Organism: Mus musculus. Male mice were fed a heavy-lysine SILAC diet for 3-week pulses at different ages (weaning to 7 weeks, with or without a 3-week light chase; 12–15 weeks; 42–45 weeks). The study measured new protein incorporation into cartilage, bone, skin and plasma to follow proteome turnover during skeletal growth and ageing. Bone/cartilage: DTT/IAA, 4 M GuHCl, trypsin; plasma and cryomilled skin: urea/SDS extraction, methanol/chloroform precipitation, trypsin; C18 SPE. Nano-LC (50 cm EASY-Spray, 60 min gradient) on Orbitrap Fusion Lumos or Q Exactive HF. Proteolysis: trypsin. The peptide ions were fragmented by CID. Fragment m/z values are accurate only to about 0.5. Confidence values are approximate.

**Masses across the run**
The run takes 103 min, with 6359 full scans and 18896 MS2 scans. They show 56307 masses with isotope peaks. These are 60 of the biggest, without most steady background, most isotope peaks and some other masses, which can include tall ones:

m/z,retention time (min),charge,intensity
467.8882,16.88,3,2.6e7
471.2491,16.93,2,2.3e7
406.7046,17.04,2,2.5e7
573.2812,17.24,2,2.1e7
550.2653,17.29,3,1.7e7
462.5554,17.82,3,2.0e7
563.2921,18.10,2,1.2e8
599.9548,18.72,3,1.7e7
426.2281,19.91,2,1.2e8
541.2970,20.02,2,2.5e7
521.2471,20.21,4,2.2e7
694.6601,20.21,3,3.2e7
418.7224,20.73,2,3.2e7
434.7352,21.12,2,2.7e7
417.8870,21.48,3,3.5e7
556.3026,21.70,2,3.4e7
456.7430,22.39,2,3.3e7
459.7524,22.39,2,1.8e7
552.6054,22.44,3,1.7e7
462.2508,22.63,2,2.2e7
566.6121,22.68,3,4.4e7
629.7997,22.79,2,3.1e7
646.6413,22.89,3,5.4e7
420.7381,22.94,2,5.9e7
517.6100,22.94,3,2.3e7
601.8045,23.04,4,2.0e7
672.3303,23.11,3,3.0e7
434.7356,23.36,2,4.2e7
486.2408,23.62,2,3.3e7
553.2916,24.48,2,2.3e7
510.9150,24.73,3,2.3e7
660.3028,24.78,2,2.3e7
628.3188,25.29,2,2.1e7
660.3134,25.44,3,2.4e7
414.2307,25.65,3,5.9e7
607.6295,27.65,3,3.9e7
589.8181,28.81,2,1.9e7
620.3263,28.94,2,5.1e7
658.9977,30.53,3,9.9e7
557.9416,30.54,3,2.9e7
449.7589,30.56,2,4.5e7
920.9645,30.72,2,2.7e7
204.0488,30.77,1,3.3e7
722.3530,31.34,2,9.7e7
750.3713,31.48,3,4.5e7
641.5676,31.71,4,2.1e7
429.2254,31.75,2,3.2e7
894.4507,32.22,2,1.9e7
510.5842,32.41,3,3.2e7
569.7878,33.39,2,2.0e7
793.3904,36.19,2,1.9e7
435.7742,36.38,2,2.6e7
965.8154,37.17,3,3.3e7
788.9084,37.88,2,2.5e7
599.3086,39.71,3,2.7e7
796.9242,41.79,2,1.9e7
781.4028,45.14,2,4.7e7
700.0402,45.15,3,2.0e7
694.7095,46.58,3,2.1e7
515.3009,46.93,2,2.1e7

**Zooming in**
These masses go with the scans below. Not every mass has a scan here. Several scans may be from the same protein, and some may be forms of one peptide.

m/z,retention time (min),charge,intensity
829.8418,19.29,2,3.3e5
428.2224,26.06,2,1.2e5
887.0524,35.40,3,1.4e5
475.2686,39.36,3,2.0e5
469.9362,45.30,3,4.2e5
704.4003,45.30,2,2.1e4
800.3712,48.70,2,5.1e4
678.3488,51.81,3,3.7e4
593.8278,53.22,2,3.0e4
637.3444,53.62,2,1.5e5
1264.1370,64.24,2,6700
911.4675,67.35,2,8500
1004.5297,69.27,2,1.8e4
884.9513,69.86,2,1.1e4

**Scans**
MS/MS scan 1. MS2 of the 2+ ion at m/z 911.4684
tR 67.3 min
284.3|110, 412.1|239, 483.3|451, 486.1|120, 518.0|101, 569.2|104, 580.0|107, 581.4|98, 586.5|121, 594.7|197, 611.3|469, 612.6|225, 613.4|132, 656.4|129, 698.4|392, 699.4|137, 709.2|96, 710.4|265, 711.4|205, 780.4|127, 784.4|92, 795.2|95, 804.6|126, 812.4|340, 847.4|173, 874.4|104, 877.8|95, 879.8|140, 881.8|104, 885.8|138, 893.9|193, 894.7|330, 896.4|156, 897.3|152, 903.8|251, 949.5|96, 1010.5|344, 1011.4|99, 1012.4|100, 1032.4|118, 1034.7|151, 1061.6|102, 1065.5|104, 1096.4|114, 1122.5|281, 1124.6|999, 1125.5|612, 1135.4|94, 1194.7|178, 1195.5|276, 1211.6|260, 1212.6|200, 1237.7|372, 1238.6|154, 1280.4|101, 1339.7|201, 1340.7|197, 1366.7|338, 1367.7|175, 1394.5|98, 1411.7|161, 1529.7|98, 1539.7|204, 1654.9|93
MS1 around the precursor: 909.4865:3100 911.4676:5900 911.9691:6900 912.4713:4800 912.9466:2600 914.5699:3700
Fragment ions: 284.3 is y2 +MK[Label:13C(6)], 412.1 is y3 +Q, 483.3 is y4 +A, 611.3 is y5 +Q, 710.4 is y6 +V, 896.4 is y7 +W, 1010.5 is y8 +N, 1124.6 is y9 +N, 1237.7 is y10 +I, 1366.7 is y11 +E, 804.6 is y13^2 +LQ, 698.4 is b6, 812.4 is b7 +N, 1211.6 is b10 +NWV, 1339.7 is b11 +Q, 1194.7 is b10-17, 784.4 is a7, 699.4 is b6 M+1, 1011.4 is y8 M+1, 1125.5 is y9 M+1, 1212.6 is b10 M+1, 1238.6 is y10 M+1, 1340.7 is b11 M+1, 1367.7 is y11 M+1
Best match: VDLQEINNWVQAQMK[Label:13C(6)]
Chance of being right: 99%
Source protein: Pigment epithelium-derived factor (Serpinf1, P97298)

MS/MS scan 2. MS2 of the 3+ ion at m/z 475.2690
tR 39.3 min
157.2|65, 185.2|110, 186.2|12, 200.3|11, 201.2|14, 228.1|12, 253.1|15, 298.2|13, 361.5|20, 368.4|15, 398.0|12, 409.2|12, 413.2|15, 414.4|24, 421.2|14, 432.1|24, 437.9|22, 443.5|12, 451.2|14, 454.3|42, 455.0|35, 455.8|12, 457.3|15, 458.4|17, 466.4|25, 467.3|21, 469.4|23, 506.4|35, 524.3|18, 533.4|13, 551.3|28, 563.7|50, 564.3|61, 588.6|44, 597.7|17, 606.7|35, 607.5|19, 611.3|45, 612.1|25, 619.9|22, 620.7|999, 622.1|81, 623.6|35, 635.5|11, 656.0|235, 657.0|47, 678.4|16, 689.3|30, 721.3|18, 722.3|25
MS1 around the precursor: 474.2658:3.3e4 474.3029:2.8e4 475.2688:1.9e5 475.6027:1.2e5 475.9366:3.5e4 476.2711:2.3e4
Fragment ions: 551.3 is y4, 622.1 is y5 +A, 506.4 is y8^2 +M[Oxidation]EI, 563.7 is y9^2 +D, 620.7 is y10^2 +L, 656.0 is y11^2 +A, 185.2 is b2 +LA, 689.3 is b6, 157.2 is a2
Best match: LALDM[Oxidation]EIATYK[Label:13C(6)]K[Label:13C(6)]
Chance of being right: 99%
Source protein: Keratin, type II cytoskeletal 1 (Krt1, P04104) (or a close relative)

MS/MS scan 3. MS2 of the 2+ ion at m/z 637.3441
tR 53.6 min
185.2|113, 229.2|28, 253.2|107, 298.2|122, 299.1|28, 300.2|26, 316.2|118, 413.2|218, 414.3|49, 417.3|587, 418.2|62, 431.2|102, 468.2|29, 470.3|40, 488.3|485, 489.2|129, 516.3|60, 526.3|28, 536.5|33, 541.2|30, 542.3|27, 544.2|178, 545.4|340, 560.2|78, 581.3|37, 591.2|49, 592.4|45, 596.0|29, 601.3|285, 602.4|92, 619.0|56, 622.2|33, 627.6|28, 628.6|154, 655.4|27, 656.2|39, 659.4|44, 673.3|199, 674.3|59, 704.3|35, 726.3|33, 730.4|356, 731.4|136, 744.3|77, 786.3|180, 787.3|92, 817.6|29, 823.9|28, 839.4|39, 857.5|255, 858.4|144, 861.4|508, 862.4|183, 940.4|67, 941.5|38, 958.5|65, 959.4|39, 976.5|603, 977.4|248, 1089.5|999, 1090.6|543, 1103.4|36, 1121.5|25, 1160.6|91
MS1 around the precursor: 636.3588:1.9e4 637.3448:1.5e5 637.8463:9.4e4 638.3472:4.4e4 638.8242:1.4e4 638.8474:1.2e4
Compared with scan 2, this peptide measures about 150.11 Da lighter. The peaks in common include scan 2's b2. Moved by the same mass, divided by the ion's charge: that scan's y8^2 to 431.2 (y7^2 here), y10^2 to 545.4 (y9^2 here).
Fragment ions: 316.2 is y2 +YK[Label:13C(6)], 417.3 is y3 +T, 488.3 is y4 +A, 601.3 is y5 +I, 730.4 is y6 +E, 861.4 is y7 +M, 431.2 is y7^2, 976.5 is y8 +D, 1089.5 is y9 +L, 545.4 is y9^2, 1160.6 is y10 +A, 185.2 is b2 +LA, 298.2 is b3 +L, 413.2 is b4 +D, 544.2 is b5 +M, 673.3 is b6 +E, 786.3 is b7 +I, 857.5 is b8 +A, 1121.5 is b10 +TY, 470.3 is y4-18, 526.3 is b5-18, 655.4 is b6-18, 839.4 is b8-18, 940.4 is b9-18, 1103.4 is b10-18, 516.3 is a5, 628.6 is precursor-18^2, 414.3 is b4 M+1, 418.2 is y3 M+1, 489.2 is y4 M+1, 602.4 is y5 M+1, 674.3 is b6 M+1, 731.4 is y6 M+1, 787.3 is b7 M+1, 858.4 is b8 M+1, 862.4 is y7 M+1, 941.5 is b9-18 M+1, 977.4 is y8 M+1, 1090.6 is y9 M+1
Best match: LALDMEIATYK[Label:13C(6)]
Chance of being right: 99%
Source protein: Keratin, type II cytoskeletal 1 (Krt1, P04104) (or a close relative)

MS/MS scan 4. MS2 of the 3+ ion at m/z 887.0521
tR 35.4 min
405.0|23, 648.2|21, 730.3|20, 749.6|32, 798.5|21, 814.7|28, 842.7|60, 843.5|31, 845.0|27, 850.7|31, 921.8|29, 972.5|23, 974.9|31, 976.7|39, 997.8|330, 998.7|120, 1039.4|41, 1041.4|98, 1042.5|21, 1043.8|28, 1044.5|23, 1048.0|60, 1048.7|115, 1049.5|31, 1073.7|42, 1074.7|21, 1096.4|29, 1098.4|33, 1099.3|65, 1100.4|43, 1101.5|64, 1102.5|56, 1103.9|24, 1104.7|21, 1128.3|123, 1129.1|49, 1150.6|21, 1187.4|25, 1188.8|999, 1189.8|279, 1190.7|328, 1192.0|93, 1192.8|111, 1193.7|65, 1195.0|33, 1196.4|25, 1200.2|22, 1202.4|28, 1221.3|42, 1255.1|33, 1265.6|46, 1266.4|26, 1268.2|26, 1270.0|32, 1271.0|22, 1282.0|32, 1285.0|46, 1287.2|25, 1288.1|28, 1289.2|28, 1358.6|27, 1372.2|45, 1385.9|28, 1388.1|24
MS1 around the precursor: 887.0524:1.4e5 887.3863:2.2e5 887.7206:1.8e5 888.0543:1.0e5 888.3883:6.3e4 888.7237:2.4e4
Fragment ions: 798.5 is y8, 997.8 is y20^2, 1048.0 is y21^2 +T, 1128.3 is y22^2 +C[Carbamidomethyl], 1192.8 is y23^2 +E, 405.0 is b4, 1190.7 is b24-18^2
Best match: MSGEC[Carbamidomethyl]TPNVSVSVSTSHTSMSGSSSR
Chance of being right: 90%
Source protein: Keratin, type II cytoskeletal 1 (Krt1, P04104) (or a close relative)

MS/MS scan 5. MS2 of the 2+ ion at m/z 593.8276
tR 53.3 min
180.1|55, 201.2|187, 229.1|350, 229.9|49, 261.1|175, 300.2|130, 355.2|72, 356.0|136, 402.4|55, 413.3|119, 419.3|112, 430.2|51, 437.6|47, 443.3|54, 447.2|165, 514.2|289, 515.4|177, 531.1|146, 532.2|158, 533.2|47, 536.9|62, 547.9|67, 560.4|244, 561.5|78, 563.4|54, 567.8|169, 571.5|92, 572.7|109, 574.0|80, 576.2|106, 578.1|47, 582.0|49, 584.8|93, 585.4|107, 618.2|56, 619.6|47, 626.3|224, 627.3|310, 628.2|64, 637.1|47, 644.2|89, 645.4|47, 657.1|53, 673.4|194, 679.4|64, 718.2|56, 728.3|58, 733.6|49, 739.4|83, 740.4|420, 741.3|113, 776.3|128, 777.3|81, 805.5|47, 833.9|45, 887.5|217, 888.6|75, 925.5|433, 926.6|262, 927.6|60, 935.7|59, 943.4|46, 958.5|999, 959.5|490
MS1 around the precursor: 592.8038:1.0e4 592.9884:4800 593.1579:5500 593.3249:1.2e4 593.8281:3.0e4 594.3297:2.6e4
Fragment ions: 413.3 is y3 +MEK[Label:13C(6)], 514.2 is y4 +T, 627.3 is y5 +I, 740.4 is y6 +L, 887.5 is y7 +F, 958.5 is y8 +A, 229.1 is b2 +VE, 300.2 is b3 +A, 447.2 is b4 +F, 560.4 is b5 +L, 673.4 is b6 +I, 201.2 is a2, 419.3 is a4, 584.8 is precursor-18^2, 561.5 is b5 M+1, 628.2 is y5 M+1, 741.3 is y6 M+1, 888.6 is y7 M+1, 959.5 is y8 M+1
Best match: VEAFLITMEK[Label:13C(6)]
Chance of being right: 99%
Source protein: Insulin-degrading enzyme (Ide, Q9JHR7)

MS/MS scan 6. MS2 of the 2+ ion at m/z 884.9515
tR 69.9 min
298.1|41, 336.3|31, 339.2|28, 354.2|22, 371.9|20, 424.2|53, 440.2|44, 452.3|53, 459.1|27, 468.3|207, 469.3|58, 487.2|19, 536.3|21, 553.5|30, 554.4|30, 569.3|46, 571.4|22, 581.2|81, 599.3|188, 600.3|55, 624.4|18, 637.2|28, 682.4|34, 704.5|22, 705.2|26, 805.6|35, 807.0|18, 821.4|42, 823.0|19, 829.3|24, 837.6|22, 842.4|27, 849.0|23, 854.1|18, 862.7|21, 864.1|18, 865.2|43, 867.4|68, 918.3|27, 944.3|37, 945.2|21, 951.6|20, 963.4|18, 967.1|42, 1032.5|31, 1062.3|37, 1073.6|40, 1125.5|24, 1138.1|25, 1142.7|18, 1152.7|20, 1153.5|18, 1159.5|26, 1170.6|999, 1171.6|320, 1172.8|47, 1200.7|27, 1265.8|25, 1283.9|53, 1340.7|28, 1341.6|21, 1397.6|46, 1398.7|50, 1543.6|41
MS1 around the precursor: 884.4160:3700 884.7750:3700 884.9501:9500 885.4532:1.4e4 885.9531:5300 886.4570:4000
Fragment ions: 569.3 is y5, 682.4 is y6 +L, 829.3 is y7 +F, 944.3 is y8 +D, 1073.6 is y9 +E, 1170.6 is y10 +P, 1340.7 is y12 +GL, 1397.6 is y13 +G, 371.9 is b3 +EEL, 599.3 is b6 +GGL, 1200.7 is b11, 1152.7 is y10-18, 354.2 is b3-18, 468.3 is b5-18, 581.2 is b6-18, 469.3 is b5-18 M+1, 600.3 is b6 M+1, 945.2 is y8 M+1, 1171.6 is y10 M+1, 1341.6 is y12 M+1, 1398.7 is y13 M+1
Best match: EELGGLPEDFLSSLEK[Label:13C(6)]
Chance of being right: 99%
Source protein: Thimet oligopeptidase (Thop1, Q8C1A5)

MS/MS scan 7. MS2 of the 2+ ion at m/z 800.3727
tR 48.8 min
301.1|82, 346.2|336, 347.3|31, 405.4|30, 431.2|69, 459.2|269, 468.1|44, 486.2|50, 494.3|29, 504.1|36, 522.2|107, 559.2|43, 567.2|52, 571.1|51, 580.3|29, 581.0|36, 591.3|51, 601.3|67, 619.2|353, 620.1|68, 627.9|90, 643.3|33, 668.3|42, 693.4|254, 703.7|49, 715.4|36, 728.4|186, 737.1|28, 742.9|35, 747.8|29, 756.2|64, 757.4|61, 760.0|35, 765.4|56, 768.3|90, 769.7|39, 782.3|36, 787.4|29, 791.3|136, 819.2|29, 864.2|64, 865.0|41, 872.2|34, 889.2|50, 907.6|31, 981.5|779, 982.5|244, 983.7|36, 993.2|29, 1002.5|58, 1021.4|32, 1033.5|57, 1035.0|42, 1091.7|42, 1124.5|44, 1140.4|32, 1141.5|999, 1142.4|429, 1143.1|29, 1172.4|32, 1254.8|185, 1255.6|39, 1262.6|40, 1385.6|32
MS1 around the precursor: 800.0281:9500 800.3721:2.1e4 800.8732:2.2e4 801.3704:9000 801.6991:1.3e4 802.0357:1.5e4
Fragment ions: 468.1 is y4, 668.3 is y6 +SL, 981.5 is y9 +PDT, 1141.5 is y10 +C[Carbamidomethyl], 1254.8 is y11 +I, 627.9 is y11^2, 1385.6 is y12 +M, 693.4 is y12^2, 742.9 is y13^2 +V, 346.2 is b3 +DVM, 459.2 is b4 +I, 619.2 is b5 +C[Carbamidomethyl], 1124.5 is y10-17, 601.3 is b5-18, 431.2 is a4, 591.3 is a5, 791.3 is precursor-18^2, 620.1 is b5 M+1, 982.5 is y9 M+1, 1142.4 is y10 M+1, 1255.6 is y11 M+1
Best match: DVMIC[Carbamidomethyl]PDTSLEDAK[Label:13C(6)]
Chance of being right: 99%
Source protein: Parkinson disease protein 7 homolog (Park7, Q99LX0)

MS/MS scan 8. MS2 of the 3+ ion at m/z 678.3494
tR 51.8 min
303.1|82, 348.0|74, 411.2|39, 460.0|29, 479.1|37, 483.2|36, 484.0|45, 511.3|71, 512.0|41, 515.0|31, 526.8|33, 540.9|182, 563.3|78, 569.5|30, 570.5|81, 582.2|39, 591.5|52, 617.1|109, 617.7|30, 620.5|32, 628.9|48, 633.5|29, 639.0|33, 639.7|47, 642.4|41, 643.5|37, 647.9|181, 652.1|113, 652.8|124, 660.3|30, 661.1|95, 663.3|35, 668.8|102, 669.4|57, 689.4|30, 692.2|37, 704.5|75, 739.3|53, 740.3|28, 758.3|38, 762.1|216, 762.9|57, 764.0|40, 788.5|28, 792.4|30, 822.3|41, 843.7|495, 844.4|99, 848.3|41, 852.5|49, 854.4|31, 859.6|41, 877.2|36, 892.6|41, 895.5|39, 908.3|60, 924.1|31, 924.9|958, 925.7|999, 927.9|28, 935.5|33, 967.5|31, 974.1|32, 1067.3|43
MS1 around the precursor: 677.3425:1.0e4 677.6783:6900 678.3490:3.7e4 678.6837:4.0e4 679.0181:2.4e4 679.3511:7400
Fragment ions: 540.9 is y9^2, 647.9 is y11^2 +IT, 704.5 is y12^2 +L, 762.1 is y13^2 +D, 843.7 is y14^2 +Y, 924.9 is y15^2 +Y, 617.1 is y15^3, 348.0 is b3 +ALY, 511.3 is b4 +Y, 739.3 is b6 +DL, 740.3 is b6 M+1
Best match: ALYYDLITNPDIHSTYK[Label:13C(6)]
Chance of being right: 99%
Source protein: Pigment epithelium-derived factor (Serpinf1, P97298)

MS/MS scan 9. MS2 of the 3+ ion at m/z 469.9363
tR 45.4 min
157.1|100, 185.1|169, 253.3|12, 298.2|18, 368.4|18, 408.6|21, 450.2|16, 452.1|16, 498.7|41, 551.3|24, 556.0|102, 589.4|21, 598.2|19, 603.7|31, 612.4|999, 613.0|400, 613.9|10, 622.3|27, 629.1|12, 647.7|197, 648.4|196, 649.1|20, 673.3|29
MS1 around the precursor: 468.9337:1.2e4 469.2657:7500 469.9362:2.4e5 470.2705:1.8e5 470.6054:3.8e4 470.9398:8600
Compared with scan 2, this peptide measures about 16.00 Da lighter. Shared peaks include scan 2's b2, y4 and y5. Moved by the same mass, divided by the ion's charge: that scan's b6 to 673.3, y8^2 to 498.7, y9^2 to 556.0, y10^2 to 612.4, y11^2 to 647.7.
Fragment ions: 551.3 is y4, 622.3 is y5 +A, 498.7 is y8^2 +MEI, 556.0 is y9^2 +D, 612.4 is y10^2 +L, 408.6 is y10^3, 647.7 is y11^2 +A, 185.1 is b2 +LA, 298.2 is b3 +L, 673.3 is b6 +DME, 157.1 is a2
Best match: LALDMEIATYK[Label:13C(6)]K[Label:13C(6)]
Chance of being right: 99%
Source protein: Keratin, type II cytoskeletal 1 (Krt1, P04104) (or a close relative)

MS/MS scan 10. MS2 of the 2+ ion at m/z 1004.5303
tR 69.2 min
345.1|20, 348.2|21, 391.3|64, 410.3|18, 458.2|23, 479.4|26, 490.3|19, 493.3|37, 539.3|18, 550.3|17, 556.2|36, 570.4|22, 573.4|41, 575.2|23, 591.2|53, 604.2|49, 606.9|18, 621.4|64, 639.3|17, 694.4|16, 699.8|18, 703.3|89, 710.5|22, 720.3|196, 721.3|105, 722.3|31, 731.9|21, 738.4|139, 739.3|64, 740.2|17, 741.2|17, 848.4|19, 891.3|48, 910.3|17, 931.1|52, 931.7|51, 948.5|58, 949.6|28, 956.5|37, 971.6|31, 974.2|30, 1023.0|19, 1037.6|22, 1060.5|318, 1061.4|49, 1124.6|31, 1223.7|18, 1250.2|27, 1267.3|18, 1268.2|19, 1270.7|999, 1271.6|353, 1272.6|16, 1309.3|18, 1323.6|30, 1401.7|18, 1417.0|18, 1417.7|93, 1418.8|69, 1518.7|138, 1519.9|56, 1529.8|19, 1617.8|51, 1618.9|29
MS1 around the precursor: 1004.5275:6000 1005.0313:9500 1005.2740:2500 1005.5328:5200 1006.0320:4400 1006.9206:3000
Fragment ions: 479.4 is y3 +YYK[Label:13C(6)], 848.4 is y6 +LQQ, 1060.5 is y8 +PD, 1270.7 is y10 +PI, 1417.7 is y11 +F, 1518.7 is y12 +T, 1617.8 is y13 +V, 391.3 is b3 +NLY, 591.2 is b5 +VT, 738.4 is b6 +F, 948.5 is b8 +PI, 1401.7 is b12, 1529.8 is b13 +Q, 720.3 is b6-18, 710.5 is a6, 739.3 is b6 M+1, 949.6 is b8 M+1, 1061.4 is y8 M+1, 1271.6 is y10 M+1, 1418.8 is y11 M+1, 1618.9 is y13 M+1
Best match: NLYVTFPIPDLQQYYK[Label:13C(6)]
Chance of being right: 99%
Source protein: Insulin-degrading enzyme (Ide, Q9JHR7)

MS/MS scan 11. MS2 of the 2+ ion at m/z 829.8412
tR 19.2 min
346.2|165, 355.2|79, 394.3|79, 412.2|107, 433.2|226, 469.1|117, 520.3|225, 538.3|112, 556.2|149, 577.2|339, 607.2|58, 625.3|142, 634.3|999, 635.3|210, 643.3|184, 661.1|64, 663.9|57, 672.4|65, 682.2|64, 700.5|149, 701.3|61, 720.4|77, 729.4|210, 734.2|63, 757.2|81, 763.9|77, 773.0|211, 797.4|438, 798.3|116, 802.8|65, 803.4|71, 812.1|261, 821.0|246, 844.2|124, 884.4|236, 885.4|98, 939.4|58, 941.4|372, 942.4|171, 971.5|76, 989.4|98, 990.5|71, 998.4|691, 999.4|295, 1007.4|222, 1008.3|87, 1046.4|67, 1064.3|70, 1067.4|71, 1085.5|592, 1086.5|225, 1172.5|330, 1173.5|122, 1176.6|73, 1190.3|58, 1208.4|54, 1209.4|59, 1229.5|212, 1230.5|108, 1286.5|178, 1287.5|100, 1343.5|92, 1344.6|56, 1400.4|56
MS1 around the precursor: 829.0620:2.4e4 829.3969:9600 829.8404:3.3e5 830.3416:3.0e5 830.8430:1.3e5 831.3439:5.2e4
Fragment ions: 346.2 is y4, 433.2 is y5 +S, 520.3 is y6 +S, 577.2 is y7 +G, 634.3 is y8 +G, 797.4 is y9 +Y, 884.4 is y10 +S, 941.4 is y11 +G, 998.4 is y12 +G, 1085.5 is y13 +S, 1172.5 is y14 +S, 1229.5 is y15 +G, 1286.5 is y16 +G, 1343.5 is y17 +G, 672.4 is y17^2, 729.4 is y19^2 +GG, 773.0 is y20^2 +S, 661.1 is b10, 1067.4 is y13-18, 720.4 is y19-18^2, 763.9 is y20-18^2, 355.2 is b6-18, 412.2 is b7-18, 469.1 is b8-18, 556.2 is b9-18, 643.3 is b10-18, 757.2 is b12-18, 844.2 is b13-18, 1007.4 is b14-18, 1064.3 is b15-18, 1208.4 is b17-18, 1209.4 is b17-17, 821.0 is precursor-18^2, 635.3 is y8 M+1, 798.3 is y9 M+1, 885.4 is y10 M+1, 942.4 is y11 M+1, 999.4 is y12 M+1, 1008.3 is b14-18 M+1, 1086.5 is y13 M+1, 1173.5 is y14 M+1, 1230.5 is y15 M+1, 1287.5 is y16 M+1, 1344.6 is y17 M+1
Best match: GGSGGGGGSSGGSYGGSSGGGR
Chance of being right: 99%
Source protein: Keratin, type II cytoskeletal 1 (Krt1, P04104) (or a close relative)

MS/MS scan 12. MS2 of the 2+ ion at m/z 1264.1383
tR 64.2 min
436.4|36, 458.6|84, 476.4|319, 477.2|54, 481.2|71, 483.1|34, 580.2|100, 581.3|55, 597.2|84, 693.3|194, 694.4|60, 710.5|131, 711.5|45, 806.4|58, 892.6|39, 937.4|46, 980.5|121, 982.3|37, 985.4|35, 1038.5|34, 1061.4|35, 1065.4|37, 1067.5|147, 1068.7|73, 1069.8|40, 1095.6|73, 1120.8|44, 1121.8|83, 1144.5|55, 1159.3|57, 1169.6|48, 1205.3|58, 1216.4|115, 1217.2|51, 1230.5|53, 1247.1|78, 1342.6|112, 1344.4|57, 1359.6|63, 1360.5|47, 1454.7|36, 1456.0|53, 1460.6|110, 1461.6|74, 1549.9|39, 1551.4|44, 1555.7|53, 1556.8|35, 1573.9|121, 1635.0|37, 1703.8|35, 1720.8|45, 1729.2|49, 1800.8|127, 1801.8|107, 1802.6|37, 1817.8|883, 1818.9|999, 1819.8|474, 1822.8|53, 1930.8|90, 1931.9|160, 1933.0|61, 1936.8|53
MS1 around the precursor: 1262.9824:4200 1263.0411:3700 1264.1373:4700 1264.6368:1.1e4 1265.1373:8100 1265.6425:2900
Fragment ions: 476.4 is y4, 806.4 is y7 +SQD, 980.5 is y9 +SS, 1230.5 is y11 +SY, 1359.6 is y12 +E, 1460.6 is y13 +T, 1573.9 is y14 +L, 1720.8 is y15 +F, 1817.8 is y16 +P, 1930.8 is y17 +I, 597.2 is b6, 710.5 is b7 +I, 1067.5 is b10 +PFL, 1635.0 is b15, 1936.8 is b18 +SSQ, 1342.6 is y12-17, 1555.7 is y14-18, 1800.8 is y16-17, 481.2 is b5-17, 580.2 is b6-17, 693.3 is b7-17, 937.4 is b9-17, 694.4 is b7-17 M+1, 711.5 is b7 M+1, 1360.5 is y12 M+1, 1461.6 is y13 M+1, 1801.8 is y16-17 M+1, 1818.9 is y16 M+1
Best match: GNVQVVIPFLTESYSSSQDPPEK[Label:13C(6)]
Chance of being right: 99%
Source protein: Ubiquitin-like modifier-activating enzyme 1 (Uba1, Q02053)

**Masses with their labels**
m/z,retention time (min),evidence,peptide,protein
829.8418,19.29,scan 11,GGSGGGGGSSGGSYGGSSGGGR,Krt1 (or a close relative)
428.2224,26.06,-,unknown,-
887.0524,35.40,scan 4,MSGEC[Carbamidomethyl]TPNVSVSVSTSHTSMSGSSSR,Krt1 (or a close relative)
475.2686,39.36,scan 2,LALDM[Oxidation]EIATYK[Label:13C(6)]K[Label:13C(6)],Krt1 (or a close relative)
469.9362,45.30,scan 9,LALDMEIATYK[Label:13C(6)]K[Label:13C(6)],Krt1 (or a close relative)
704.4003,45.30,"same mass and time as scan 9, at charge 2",LALDMEIATYK[Label:13C(6)]K[Label:13C(6)],Krt1 (or a close relative)
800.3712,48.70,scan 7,DVMIC[Carbamidomethyl]PDTSLEDAK[Label:13C(6)],Park7
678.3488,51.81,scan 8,ALYYDLITNPDIHSTYK[Label:13C(6)],Serpinf1
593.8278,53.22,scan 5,VEAFLITMEK[Label:13C(6)],Ide
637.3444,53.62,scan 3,LALDMEIATYK[Label:13C(6)],Krt1 (or a close relative)
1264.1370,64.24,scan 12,GNVQVVIPFLTESYSSSQDPPEK[Label:13C(6)],Uba1
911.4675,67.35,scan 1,VDLQEINNWVQAQMK[Label:13C(6)],Serpinf1
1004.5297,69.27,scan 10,NLYVTFPIPDLQQYYK[Label:13C(6)],Ide
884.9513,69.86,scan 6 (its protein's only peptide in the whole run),EELGGLPEDFLSSLEK[Label:13C(6)],Thop1 (rests on one peptide)

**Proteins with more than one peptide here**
- Scans 1 and 8: 2 peptides of Pigment epithelium-derived factor (Serpinf1, P97298). These scans cover residues 106-122 and 174-188 of its 417 residues.
- Scans 2, 3, 4, 9 and 11: 4 peptides of Keratin, type II cytoskeletal 1 (Krt1, P04104). These scans cover residues 481-492, 501-526 and 586-607 of its 637 residues.
- Scans 5 and 10: 2 peptides of Insulin-degrading enzyme (Ide, Q9JHR7). These scans cover residues 312-327 and 863-872 of its 1019 residues.